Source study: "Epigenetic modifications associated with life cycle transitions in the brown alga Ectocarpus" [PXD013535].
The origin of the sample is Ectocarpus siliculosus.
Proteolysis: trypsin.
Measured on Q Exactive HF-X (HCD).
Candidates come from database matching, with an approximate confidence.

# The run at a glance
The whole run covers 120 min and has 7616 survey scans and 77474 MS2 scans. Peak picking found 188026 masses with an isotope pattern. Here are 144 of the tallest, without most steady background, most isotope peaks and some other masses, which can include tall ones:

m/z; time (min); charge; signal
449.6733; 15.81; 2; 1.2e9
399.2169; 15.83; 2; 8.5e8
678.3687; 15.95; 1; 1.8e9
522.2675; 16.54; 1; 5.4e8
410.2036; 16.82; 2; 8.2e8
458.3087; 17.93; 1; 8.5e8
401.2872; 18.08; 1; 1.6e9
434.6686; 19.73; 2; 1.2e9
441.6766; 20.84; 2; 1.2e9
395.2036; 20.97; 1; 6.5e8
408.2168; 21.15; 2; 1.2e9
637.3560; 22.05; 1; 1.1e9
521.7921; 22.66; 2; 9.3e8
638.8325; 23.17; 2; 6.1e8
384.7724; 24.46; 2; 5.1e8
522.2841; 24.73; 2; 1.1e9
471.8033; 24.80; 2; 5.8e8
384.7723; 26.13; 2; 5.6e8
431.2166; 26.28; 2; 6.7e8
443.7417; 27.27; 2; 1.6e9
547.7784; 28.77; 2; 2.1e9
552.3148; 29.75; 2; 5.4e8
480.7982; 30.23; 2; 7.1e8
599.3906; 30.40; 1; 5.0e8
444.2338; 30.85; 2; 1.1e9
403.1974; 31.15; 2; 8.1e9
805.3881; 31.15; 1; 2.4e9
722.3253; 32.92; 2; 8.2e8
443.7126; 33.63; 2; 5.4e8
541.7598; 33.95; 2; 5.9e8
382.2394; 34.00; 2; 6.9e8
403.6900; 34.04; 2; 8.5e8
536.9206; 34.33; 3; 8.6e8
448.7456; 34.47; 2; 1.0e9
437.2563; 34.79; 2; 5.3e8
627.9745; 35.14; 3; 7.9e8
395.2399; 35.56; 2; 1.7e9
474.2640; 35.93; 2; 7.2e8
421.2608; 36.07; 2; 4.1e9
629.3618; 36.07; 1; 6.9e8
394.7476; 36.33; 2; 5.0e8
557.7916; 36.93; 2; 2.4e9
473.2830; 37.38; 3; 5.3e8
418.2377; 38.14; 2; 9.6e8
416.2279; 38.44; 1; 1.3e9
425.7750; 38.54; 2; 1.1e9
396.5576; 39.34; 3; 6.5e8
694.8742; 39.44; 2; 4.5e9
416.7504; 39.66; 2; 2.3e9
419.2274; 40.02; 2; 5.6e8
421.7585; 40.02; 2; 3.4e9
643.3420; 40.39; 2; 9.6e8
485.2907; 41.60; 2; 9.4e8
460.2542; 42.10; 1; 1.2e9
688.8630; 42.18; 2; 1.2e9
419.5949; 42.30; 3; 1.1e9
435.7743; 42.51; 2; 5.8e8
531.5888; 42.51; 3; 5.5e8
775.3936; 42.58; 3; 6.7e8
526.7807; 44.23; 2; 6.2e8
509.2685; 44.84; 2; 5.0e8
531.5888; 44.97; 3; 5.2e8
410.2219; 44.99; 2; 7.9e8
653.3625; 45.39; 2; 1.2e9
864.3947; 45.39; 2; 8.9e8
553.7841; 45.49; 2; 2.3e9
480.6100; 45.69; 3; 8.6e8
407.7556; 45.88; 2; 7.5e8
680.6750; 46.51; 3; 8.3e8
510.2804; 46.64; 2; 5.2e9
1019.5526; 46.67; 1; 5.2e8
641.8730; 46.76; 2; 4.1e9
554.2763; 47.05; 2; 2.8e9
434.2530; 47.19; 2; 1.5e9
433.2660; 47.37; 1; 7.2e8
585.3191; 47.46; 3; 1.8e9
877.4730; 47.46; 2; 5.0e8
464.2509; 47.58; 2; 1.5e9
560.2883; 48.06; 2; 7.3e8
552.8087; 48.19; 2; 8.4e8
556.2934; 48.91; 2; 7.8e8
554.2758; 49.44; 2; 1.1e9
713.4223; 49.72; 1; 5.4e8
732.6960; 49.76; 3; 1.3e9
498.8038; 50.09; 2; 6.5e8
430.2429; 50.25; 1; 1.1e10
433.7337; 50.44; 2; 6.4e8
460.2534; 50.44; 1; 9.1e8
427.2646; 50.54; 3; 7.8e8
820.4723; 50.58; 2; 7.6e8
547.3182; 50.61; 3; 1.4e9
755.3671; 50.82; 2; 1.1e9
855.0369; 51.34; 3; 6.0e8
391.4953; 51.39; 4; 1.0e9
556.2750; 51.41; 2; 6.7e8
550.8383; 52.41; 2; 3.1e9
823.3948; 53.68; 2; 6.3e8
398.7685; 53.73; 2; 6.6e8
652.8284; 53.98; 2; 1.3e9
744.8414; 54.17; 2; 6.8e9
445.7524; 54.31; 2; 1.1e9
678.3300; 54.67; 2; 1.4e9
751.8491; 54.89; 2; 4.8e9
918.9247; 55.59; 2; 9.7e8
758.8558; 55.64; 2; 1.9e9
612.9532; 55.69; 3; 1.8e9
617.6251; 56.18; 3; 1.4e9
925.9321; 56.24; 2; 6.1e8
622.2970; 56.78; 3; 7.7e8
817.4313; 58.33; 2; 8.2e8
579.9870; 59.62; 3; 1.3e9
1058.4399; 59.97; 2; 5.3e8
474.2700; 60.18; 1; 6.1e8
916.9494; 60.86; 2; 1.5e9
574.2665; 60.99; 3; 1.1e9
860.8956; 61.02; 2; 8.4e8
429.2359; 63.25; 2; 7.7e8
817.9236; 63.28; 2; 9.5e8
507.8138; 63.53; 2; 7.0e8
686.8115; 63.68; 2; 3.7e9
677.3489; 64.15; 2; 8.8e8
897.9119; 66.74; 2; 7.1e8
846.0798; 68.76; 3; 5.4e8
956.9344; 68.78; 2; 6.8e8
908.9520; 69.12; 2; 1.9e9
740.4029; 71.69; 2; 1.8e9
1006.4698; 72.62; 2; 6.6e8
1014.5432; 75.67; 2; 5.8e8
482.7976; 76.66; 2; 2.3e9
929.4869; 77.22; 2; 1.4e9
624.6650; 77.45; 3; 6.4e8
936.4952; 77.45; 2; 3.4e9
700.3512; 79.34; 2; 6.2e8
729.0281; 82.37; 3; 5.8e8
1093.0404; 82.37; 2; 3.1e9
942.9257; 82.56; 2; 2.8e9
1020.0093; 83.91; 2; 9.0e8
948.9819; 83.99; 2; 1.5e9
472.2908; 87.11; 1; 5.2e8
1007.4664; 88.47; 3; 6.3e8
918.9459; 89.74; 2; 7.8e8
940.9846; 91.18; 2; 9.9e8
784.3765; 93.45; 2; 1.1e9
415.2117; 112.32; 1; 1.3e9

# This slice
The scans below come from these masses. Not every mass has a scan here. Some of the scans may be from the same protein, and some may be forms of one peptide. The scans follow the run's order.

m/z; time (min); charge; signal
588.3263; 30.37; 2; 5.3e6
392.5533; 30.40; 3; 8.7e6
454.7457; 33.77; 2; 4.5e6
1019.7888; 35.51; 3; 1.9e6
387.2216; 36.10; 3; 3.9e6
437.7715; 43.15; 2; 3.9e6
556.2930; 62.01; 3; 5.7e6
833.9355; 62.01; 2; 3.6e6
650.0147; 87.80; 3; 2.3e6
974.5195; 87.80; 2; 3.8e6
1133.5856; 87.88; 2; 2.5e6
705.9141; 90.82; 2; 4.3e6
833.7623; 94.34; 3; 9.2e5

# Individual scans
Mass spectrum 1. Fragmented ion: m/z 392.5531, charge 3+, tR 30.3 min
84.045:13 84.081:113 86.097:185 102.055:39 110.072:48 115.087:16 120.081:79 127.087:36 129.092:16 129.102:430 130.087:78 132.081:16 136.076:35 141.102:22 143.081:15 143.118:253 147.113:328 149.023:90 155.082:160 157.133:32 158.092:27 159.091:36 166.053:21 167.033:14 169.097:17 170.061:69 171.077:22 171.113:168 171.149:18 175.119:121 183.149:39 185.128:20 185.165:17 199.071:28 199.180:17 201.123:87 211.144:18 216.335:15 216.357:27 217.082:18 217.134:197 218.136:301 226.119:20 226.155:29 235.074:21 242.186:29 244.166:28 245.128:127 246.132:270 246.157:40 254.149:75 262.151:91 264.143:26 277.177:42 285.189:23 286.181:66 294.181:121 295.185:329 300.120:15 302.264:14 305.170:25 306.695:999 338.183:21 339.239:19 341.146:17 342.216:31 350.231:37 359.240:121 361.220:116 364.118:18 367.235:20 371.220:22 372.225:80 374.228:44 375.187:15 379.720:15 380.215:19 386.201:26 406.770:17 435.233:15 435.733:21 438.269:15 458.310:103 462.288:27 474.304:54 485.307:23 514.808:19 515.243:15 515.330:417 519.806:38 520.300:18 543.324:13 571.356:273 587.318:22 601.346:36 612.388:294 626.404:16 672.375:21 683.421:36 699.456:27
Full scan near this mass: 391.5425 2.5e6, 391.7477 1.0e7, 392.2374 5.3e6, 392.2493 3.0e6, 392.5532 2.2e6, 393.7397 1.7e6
Ion assignments:
84.045  immonium E-18
84.081  immonium K-17
86.097  immonium L/I
102.055  immonium E
158.092  y1-17
171.077  b2-64
175.119  y1
235.074  b2
262.151  y2
277.177  y5-18(2+)
286.181  y5(2+)
300.120  b3-64
350.231  y6(2+)
361.220  y3
364.118  b3
371.220  prec-64(3+)
406.770  y7(2+)
462.288  y8-18(2+)
474.304  y4
514.808  y9(2+)
571.356  y5
699.456  y6
ID: M[+15.9949]SEIKPLVSR
Certainty: confident, 99%
Protein: Insulysin isoform 1 (Esi_1103_0001, D7FHU5)

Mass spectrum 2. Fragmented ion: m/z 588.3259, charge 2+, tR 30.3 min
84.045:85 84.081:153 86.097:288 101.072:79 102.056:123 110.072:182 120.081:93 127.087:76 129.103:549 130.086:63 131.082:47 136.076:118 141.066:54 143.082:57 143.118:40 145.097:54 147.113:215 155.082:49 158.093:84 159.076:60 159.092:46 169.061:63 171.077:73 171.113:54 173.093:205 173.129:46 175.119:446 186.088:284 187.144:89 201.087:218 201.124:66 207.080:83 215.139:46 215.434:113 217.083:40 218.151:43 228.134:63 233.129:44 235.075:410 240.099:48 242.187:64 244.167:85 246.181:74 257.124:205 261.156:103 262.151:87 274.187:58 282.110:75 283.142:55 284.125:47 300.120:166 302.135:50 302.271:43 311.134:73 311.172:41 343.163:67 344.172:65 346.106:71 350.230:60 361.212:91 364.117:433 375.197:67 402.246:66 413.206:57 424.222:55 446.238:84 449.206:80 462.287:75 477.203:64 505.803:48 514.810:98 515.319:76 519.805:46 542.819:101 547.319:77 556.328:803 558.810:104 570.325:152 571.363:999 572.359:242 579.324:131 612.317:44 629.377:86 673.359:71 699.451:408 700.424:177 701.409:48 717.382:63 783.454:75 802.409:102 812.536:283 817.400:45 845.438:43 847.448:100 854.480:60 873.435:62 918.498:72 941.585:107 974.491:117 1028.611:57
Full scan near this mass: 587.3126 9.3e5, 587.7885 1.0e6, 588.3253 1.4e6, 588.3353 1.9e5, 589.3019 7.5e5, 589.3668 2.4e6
Same neutral mass as scan 1, at another charge and at about the same time. Recurring here: that scan's b2, b3, y1, y2, y5, y6, y6(2+) and y9(2+).
Ion assignments:
84.045  immonium E-18
84.081  immonium K-17
86.097  immonium L/I
102.056  immonium E
158.093  y1-17
171.077  b2-64
175.119  y1
207.080  a2
235.075  b2
262.151  y2
300.120  b3-64
343.163  b6-17(2+)
346.106  b3-18
350.230  y6(2+)
364.117  b3
413.206  b4-64
449.206  a4
462.287  y8-18(2+)
477.203  b4
505.803  y9-18(2+)
514.810  y9(2+)
556.328  prec-64(2+)
571.363  y5
579.324  prec-18(2+)
699.451  y6
812.536  y7
941.585  y8
1028.611  y9
ID: M[+15.9949]SEIKPLVSR
Certainty: confident, 99%
Protein: Insulysin isoform 1 (Esi_1103_0001, D7FHU5)

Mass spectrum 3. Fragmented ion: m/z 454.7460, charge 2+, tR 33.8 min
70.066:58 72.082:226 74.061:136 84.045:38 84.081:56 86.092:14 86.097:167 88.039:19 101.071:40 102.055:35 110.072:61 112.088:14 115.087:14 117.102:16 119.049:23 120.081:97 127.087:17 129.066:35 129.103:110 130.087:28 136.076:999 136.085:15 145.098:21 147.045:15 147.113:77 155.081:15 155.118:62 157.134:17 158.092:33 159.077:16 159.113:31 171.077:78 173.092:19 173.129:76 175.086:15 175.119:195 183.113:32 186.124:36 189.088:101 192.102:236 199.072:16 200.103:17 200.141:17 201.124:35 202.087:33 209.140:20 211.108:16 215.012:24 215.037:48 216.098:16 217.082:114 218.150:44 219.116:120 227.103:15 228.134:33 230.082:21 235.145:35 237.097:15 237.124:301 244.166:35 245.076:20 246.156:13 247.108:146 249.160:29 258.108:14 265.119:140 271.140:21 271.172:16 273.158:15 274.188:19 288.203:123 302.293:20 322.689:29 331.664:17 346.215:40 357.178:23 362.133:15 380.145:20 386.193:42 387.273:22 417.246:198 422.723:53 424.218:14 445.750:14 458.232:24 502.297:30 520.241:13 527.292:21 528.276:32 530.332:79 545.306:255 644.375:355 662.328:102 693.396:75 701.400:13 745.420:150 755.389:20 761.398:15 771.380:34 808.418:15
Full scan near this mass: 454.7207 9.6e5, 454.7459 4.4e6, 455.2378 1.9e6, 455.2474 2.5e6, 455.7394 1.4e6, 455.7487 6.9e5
Ion assignments:
72.082  immonium V
74.061  immonium T
84.045  immonium E-18
86.097  immonium L/I
101.071  immonium Q
102.055  immonium E
112.088  immonium R-17
136.076  immonium Y
158.092  y1-17
173.129  int. TV-28
175.119  y1
183.113  int. TV-18
200.141  int. VQ-28
201.124  int. TV
228.134  int. VQ
237.124  a2
247.108  b2-18
258.108  int. QE
265.119  b2
273.158  y4(2+)
288.203  y2
322.689  y5(2+)
357.178  int. VQE
417.246  y3
527.292  y4-18
528.276  y4-17
545.306  y4
644.375  y5
745.420  y6
ID: YTVQEIR
Certainty: confident, 99%
Protein: Insulysin isoform 1 (Esi_1103_0001, D7FHU5)
Probably co-isolated: TDYLAGAAK, 2+, precursor 455.24. Ions: y1 147.113, b2 217.082, y2 218.150, b3 380.145, y6 530.332, y7 693.396, y8 808.418

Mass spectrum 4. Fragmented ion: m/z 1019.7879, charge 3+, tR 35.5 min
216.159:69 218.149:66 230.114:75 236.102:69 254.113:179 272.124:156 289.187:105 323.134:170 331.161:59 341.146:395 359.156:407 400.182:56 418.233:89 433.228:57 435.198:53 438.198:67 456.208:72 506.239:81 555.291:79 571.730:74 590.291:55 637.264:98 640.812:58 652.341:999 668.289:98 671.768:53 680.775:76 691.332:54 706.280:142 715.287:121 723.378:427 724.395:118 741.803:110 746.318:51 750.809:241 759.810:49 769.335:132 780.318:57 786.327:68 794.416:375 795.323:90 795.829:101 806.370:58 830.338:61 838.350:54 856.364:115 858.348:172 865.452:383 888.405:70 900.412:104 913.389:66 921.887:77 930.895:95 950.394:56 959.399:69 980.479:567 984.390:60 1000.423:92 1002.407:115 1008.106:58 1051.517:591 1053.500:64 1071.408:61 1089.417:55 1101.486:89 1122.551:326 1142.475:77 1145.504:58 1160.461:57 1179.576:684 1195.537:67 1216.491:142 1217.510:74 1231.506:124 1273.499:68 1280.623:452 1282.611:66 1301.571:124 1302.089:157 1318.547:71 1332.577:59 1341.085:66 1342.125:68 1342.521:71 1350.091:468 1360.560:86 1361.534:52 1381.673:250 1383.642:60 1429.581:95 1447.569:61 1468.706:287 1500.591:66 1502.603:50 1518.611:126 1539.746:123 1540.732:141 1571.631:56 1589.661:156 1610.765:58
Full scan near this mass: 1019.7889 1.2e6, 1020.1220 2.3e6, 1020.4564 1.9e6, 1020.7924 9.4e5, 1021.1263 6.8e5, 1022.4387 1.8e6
Ion assignments:
218.149  y2
230.114  int. SAA
254.113  b3-18
272.124  b3
289.187  y3
331.161  a4
341.146  b4-18
359.156  b4
418.233  y4
433.228  y9(2+)
435.198  int. APHE
438.198  b5-18
456.208  b5
555.291  y5
590.291  y13(2+)
640.812  y14(2+)
652.341  y6
668.289  b7
691.332  y15(2+)
723.378  y7
769.335  b8
794.416  y8
838.350  b9-18
856.364  b9
865.452  y9
913.389  b10
980.479  y10
1000.423  b11
1051.517  y11
1101.486  b12
1122.551  y12
1179.576  y13
1195.537  y27(2+)
1216.491  b13
1273.499  b14
1280.623  y14
1301.571  y29(2+)
1341.085  y30-18(2+)
1342.521  b15-18
1350.091  y30(2+)
1360.560  b15
1381.673  y15
1429.581  b16-18
1447.569  b16
1468.706  y16
1500.591  b17-18
1518.611  b17
1539.746  y17
1571.631  b18-18
1589.661  b18
1610.765  y18
ID: SPSSPPDTSGSTDGSSAASTTGAADAAAPHEAAK
Certainty: leaning, 80%
Competing matches: PSSSPPDTSGSTDGSSAASTTGAADAAAPHEAAK (doubtful, 20%)
The order of two neighbouring residues is in doubt.
Protein: SHSP domain-containing protein (Esi_0067_0009, D7G5P0), if the peptide is right

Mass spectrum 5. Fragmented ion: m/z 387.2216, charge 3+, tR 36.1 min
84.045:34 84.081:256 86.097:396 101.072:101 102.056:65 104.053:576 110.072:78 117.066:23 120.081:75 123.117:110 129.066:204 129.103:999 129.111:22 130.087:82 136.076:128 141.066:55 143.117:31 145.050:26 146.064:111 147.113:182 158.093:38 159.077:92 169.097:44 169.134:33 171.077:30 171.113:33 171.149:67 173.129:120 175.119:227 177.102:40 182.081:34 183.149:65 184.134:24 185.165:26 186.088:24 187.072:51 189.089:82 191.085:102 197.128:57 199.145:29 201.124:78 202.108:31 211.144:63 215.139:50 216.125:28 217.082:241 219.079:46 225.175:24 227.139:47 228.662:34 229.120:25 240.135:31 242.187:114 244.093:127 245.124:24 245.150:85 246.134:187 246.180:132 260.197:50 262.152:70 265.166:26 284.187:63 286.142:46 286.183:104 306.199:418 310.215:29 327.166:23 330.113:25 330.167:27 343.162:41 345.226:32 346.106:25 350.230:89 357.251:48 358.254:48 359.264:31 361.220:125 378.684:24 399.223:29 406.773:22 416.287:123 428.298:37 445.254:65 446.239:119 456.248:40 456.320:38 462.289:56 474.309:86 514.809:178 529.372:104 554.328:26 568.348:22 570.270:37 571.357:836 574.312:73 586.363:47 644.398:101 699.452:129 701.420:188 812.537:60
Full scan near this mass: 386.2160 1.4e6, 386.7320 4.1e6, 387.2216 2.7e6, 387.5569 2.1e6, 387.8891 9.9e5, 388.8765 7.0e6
Compared with scan 2, the neutral mass is about 15.99 Da lighter. Shared peaks include scan 2's y1, y2, y5, y6, y6(2+), y7 and y9(2+). Shifted by that mass: scan 2's b2 to 219.079.
Ion assignments:
84.045  immonium E-18
84.081  immonium K-17
86.097  immonium L/I
102.056  immonium E
104.053  immonium M
158.093  y1-17
175.119  y1
191.085  a2
219.079  b2
245.124  y2-17
262.152  y2
286.183  y5(2+)
310.215  int. PLV
330.113  b3-18
330.167  int. SEI
350.230  y6(2+)
361.220  y3
406.773  y7(2+)
462.289  y8-18(2+)
474.309  y4
514.809  y9(2+)
554.328  y5-17
571.357  y5
699.452  y6
812.537  y7
ID: MSEIKPLVSR
Certainty: confident, 99%
Protein: Insulysin isoform 1 (Esi_1103_0001, D7FHU5)

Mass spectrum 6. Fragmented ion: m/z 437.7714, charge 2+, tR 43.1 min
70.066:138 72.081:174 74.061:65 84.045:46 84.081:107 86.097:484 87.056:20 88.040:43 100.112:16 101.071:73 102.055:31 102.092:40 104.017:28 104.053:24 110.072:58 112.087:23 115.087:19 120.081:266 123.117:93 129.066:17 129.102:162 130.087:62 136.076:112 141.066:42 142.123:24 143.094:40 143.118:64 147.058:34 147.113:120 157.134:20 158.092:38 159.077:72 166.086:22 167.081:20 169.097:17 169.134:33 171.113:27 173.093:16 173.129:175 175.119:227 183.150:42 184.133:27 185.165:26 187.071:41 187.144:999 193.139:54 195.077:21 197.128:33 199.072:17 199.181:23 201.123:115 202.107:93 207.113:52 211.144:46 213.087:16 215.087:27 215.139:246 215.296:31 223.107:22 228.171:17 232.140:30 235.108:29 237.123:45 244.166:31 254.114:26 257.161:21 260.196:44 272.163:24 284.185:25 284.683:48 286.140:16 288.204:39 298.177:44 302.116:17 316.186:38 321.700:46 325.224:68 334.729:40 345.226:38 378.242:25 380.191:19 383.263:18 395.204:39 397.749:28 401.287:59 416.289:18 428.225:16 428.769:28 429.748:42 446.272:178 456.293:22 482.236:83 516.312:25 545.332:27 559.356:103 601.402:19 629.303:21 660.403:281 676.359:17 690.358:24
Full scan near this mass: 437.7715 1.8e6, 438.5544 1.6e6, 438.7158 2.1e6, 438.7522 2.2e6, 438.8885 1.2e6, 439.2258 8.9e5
Ion assignments:
72.081  immonium V
74.061  a1
86.097  immonium L/I
112.087  immonium R-17
143.118  int. AV-28
158.092  y1-17
171.113  int. AV
173.093  int. TA
175.119  y1
187.144  a2
197.128  b2-18
215.139  b2
257.161  y2-17
298.177  b3-18
316.186  b3
321.700  y6-18(2+)
345.226  y3
378.242  y7-18(2+)
428.769  prec-18(2+)
446.272  y4
559.356  y5
660.403  y6
ID: TLTITAVR
Certainty: confident, 99%
Protein: SHSP domain-containing protein (Esi_0067_0009, D7G5P0)

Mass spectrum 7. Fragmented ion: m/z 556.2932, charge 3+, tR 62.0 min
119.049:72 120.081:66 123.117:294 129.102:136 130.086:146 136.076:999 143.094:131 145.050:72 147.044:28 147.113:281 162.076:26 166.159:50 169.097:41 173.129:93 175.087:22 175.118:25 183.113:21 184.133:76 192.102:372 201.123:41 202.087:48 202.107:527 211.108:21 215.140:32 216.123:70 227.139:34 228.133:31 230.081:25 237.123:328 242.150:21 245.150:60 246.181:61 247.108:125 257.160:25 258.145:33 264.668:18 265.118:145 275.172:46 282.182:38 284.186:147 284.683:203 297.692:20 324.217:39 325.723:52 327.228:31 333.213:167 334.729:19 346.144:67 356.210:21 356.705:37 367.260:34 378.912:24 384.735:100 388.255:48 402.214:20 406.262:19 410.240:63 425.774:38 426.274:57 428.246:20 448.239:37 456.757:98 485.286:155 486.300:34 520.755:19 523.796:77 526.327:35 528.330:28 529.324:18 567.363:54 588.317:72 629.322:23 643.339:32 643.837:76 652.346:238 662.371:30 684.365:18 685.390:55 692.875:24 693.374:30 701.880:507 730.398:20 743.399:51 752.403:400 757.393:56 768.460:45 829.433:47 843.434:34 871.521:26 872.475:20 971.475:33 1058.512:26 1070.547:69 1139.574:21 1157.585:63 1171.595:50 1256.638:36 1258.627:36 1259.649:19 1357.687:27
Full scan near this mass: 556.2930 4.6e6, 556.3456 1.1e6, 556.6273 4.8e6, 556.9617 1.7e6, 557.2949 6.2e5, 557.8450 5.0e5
Compared with scan 3, this peptide measures about 758.38 Da heavier. Recurring here: that scan's b2. Shifted by that mass, divided by the ion's charge: scan 3's y4(2+) to 652.346 (y11(2+) here), y5(2+) to 701.880 (y12(2+) here).
Ion assignments:
129.102  y1-18
130.086  y1-17
136.076  immonium Y
147.113  y1
173.129  int. TV-28
183.113  int. TV-18
201.123  int. TV
215.140  int. TL
228.133  int. VQ
237.123  a2
246.181  y2
247.108  b2-18
265.118  b2
333.213  y3
448.239  y4
523.796  y9(2+)
588.317  y10(2+)
643.339  y11-18(2+)
643.837  y11-17(2+)
652.346  y11(2+)
662.371  y6
692.875  y12-18(2+)
693.374  y12-17(2+)
701.880  y12(2+)
743.399  y13-18(2+)
752.403  y13(2+)
ID: YTVQEIRDTLDSVK
Certainty: confident, 99%
Protein: Insulysin isoform 1 (Esi_1103_0001, D7FHU5)

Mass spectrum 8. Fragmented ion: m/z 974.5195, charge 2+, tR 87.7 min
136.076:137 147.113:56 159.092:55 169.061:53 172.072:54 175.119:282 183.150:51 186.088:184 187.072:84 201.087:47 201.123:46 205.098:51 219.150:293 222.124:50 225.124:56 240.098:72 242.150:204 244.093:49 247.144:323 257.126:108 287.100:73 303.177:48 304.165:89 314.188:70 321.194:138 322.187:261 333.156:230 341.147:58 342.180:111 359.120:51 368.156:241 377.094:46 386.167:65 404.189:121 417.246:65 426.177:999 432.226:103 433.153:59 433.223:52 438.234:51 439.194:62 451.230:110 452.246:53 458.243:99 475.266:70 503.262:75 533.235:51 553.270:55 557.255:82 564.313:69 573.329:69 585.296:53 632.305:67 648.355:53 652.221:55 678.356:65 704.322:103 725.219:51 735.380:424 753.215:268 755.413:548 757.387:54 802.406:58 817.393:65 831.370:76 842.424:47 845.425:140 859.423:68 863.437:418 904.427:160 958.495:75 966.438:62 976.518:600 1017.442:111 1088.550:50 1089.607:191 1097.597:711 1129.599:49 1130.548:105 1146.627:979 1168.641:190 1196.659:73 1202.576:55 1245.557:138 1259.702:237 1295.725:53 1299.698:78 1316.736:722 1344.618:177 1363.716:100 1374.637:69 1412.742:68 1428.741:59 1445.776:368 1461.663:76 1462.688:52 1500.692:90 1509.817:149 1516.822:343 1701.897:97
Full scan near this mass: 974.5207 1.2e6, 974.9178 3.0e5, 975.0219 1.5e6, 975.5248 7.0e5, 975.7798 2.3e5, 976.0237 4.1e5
Ion assignments:
169.061  int. EG-18
172.072  int. GN
175.119  y1
186.088  int. GQ
187.072  int. EG
201.087  int. AE
205.098  int. FG
219.150  a2
242.150  int. LQ
247.144  b2
257.126  int. GQA
304.165  b3
322.187  y2
333.156  int. FGQ
386.167  int. GQAE
432.226  b4
433.223  y3-18
451.230  y3
475.266  a5
503.262  b5
564.313  y4
632.305  b6
678.356  y5
735.380  y6
802.406  b8
845.425  y7-18
859.423  b9
863.437  y7
976.518  y8
1089.607  y9
1129.599  y10-17
1146.627  y10
1259.702  y11
1299.698  y12-17
1316.736  y12
1428.741  y13-17
1445.776  y13
1516.822  y14
1701.897  y16
ID: VFGQAEGLGLLQGNLEFR
Certainty: confident, 99%
Protein: Insulysin isoform 1 (Esi_1103_0001, D7FHU5)

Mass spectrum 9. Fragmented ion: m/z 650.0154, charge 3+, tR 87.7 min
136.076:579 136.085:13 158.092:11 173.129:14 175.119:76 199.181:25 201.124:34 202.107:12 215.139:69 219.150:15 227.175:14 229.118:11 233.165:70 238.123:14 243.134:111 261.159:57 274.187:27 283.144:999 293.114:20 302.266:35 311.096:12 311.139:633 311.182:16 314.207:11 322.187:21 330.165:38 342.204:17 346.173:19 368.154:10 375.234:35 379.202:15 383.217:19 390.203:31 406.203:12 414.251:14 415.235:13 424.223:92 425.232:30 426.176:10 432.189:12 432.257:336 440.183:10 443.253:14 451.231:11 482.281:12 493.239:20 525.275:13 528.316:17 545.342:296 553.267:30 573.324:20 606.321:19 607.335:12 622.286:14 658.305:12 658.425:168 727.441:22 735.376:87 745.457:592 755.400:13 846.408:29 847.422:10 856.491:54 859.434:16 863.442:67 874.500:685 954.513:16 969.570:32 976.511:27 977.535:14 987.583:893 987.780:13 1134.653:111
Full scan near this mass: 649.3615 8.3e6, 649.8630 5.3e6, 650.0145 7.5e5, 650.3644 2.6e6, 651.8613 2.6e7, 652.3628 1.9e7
Same neutral mass as scan 8, at another charge and at about the same time. Shared peaks include scan 8's b9, y1, y2, y3, y6, y7 and y8.
Ion assignments:
158.092  y1-17
175.119  y1
219.150  a2
322.187  y2
451.231  y3
735.376  y6
846.408  y7-17
859.434  b9
863.442  y7
954.513  b10-18
976.511  y8
ID: VFGQAEGLGLLQGNLEFR
Certainty: fairly confident, 90%
Protein: Insulysin isoform 1 (Esi_1103_0001, D7FHU5)
Probably co-isolated: YFLESLLGTVR, 2+, precursor 649.36. Ions: y2 274.187, b2 311.139, y3 375.234, b3 424.223, y4 432.257, y5 545.342, b4 553.267, y6 658.425, y7 745.457, y8 874.500, y9 987.583, y10 1134.653

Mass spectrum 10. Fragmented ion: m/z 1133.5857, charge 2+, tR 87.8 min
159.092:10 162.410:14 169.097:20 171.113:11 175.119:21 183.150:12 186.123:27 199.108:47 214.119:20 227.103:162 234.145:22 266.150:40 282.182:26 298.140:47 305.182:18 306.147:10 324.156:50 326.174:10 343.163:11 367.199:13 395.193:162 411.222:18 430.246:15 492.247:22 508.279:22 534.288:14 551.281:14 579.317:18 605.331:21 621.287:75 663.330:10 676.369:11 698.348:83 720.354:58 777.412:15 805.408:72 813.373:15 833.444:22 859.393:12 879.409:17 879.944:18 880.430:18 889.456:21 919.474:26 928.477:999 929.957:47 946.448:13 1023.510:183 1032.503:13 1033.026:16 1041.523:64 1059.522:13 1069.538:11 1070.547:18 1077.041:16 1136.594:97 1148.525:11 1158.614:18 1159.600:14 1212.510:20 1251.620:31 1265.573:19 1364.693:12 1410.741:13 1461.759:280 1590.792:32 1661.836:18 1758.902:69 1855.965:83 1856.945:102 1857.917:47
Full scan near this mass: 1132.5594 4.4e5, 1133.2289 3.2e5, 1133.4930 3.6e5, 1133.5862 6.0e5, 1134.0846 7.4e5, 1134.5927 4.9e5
Ion assignments:
169.097  int. AP
175.119  y1
199.108  int. PE-28
227.103  int. PE
266.150  int. PPA
282.182  b3
298.140  int. APE
306.147  int. PEP-18
324.156  int. PEP
326.174  int. PID
395.193  int. APEP
411.222  b4
492.247  int. PEPPA
508.279  b5
551.281  y5
605.331  b6
621.287  int. PEPPAE
676.369  b7
698.348  y6
777.412  a8
805.408  b8
813.373  y7
879.944  y16(2+)
919.474  y17-18(2+)
928.477  y17(2+)
1023.510  y9
1041.523  y19(2+)
1077.041  y20(2+)
1136.594  y10
1251.620  y11
1364.693  y12
1461.759  y13
1590.792  y14
1661.836  y15
1758.902  y16
1855.965  y17
ID: LAPEPPAEPIDIPIDFTSSTR
Certainty: confident, 99%
Protein: SHSP domain-containing protein (Esi_0067_0009, D7G5P0)

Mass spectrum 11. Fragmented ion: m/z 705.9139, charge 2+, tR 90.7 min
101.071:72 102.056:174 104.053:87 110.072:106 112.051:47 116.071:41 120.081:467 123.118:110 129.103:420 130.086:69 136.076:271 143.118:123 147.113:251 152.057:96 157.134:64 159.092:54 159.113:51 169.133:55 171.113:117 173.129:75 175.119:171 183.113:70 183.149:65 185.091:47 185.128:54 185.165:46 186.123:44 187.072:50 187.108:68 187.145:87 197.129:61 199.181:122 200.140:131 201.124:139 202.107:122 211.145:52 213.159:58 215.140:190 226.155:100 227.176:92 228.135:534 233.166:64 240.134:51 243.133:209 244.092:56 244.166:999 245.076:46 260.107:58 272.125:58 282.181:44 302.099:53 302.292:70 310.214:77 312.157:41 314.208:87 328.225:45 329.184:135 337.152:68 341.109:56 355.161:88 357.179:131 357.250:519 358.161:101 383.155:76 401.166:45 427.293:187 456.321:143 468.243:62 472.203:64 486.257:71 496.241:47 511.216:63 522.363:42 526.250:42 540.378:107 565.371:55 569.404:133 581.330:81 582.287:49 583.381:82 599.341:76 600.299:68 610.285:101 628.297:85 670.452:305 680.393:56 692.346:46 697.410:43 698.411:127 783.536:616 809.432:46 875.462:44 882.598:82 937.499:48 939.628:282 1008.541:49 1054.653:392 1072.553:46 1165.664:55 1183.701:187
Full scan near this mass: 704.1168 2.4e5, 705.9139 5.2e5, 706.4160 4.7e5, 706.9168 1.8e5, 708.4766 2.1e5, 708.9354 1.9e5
Ion assignments:
102.056  immonium E
129.103  y1-18
130.086  y1-17
143.118  int. GL-28
147.113  y1
171.113  int. GL
183.149  int. LP-28
185.165  int. VL-28
187.145  int. LT-28
197.129  int. LT-18
200.140  a3
211.145  int. LP
213.159  int. VL
215.140  int. LT
226.155  y2-18
228.135  b3
243.133  int. LE
244.166  y2
245.076  int. ED
272.125  int. DGV
302.099  int. EDG
310.214  int. VLP
314.208  int. VLT
328.225  int. LTL
329.184  a4
357.179  b4
357.250  y3
358.161  int. LED
401.166  int. EDGV
427.293  int. VLTL
456.321  y4
472.203  b5
511.216  b6-18
569.404  y5
600.299  a7
610.285  b7-18
628.297  b7
670.452  y6
783.536  y7
882.598  y8
937.499  b10-18
939.628  y9
1054.653  y10
1183.701  y11
ID: GGLEDGVLTLVLPK
Certainty: confident, 99%
Protein: SHSP domain-containing protein (Esi_0067_0009, D7G5P0)

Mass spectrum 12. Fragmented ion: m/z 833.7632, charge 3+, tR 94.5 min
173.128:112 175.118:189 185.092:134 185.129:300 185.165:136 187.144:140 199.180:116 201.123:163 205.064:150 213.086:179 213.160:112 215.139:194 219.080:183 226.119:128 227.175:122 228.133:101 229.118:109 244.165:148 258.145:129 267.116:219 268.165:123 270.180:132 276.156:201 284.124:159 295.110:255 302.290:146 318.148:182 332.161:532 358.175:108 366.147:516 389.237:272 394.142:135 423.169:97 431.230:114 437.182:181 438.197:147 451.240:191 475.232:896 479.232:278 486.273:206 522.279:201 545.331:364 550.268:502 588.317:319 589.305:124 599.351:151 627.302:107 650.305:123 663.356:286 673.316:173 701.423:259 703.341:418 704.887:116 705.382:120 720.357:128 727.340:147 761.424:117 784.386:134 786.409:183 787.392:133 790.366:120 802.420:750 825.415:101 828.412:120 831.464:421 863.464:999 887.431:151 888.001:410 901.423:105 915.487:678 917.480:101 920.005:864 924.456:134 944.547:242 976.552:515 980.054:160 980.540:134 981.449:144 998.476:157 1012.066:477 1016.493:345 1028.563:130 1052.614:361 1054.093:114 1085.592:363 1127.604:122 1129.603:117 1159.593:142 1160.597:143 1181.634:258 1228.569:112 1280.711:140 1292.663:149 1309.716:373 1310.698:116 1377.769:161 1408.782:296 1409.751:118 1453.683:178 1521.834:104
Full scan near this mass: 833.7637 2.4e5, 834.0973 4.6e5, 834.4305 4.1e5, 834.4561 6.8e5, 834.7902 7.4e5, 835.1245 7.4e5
Ion assignments:
185.092  b2
475.232  y4
588.317  y5
673.316  b6
703.341  y6
786.409  b7
802.420  y7
915.487  y8
998.476  b9-18
1016.493  b9
1028.563  y9
1228.569  b11
1453.683  b14-18
ID: SPPYEVLETPDAATLIVDLPGC[+71.0371]K
Certainty: tentative, 55%
Protein: SHSP domain-containing protein (Esi_0067_0009, D7G5P0), if the peptide is right

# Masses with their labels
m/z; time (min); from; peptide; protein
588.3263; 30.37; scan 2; M[+15.9949]SEIKPLVSR; Insulysin isoform 1 (D7FHU5)
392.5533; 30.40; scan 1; M[+15.9949]SEIKPLVSR; Insulysin isoform 1 (D7FHU5)
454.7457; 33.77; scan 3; YTVQEIR; Insulysin isoform 1 (D7FHU5)
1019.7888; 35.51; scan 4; SPSSPPDTSGSTDGSSAASTTGAADAAAPHEAAK (uncertain); SHSP domain-containing protein (D7G5P0), if the peptide is right
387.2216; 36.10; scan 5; MSEIKPLVSR; Insulysin isoform 1 (D7FHU5)
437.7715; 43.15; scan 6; TLTITAVR; SHSP domain-containing protein (D7G5P0)
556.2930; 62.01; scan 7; YTVQEIRDTLDSVK; Insulysin isoform 1 (D7FHU5)
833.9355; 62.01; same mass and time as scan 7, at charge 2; YTVQEIRDTLDSVK; Insulysin isoform 1 (D7FHU5)
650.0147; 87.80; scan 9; VFGQAEGLGLLQGNLEFR; Insulysin isoform 1 (D7FHU5)
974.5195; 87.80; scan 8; VFGQAEGLGLLQGNLEFR; Insulysin isoform 1 (D7FHU5)
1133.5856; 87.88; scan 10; LAPEPPAEPIDIPIDFTSSTR; SHSP domain-containing protein (D7G5P0)
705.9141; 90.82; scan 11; GGLEDGVLTLVLPK; SHSP domain-containing protein (D7G5P0)
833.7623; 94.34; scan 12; SPPYEVLETPDAATLIVDLPGC[+71.0371]K (uncertain); SHSP domain-containing protein (D7G5P0), if the peptide is right

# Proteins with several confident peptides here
- Scans 1, 2, 3, 5, 7, 8 and 9: 4 peptides of Insulysin isoform 1 (Esi_1103_0001, D7FHU5). These scans cover residues 275-316 of its 320 residues.
- Scans 6, 10 and 11: 3 peptides of SHSP domain-containing protein (Esi_0067_0009, D7G5P0). These scans cover residues 142-149 and 226-260 of its 299 residues. Scans 4 and 12 may belong here too.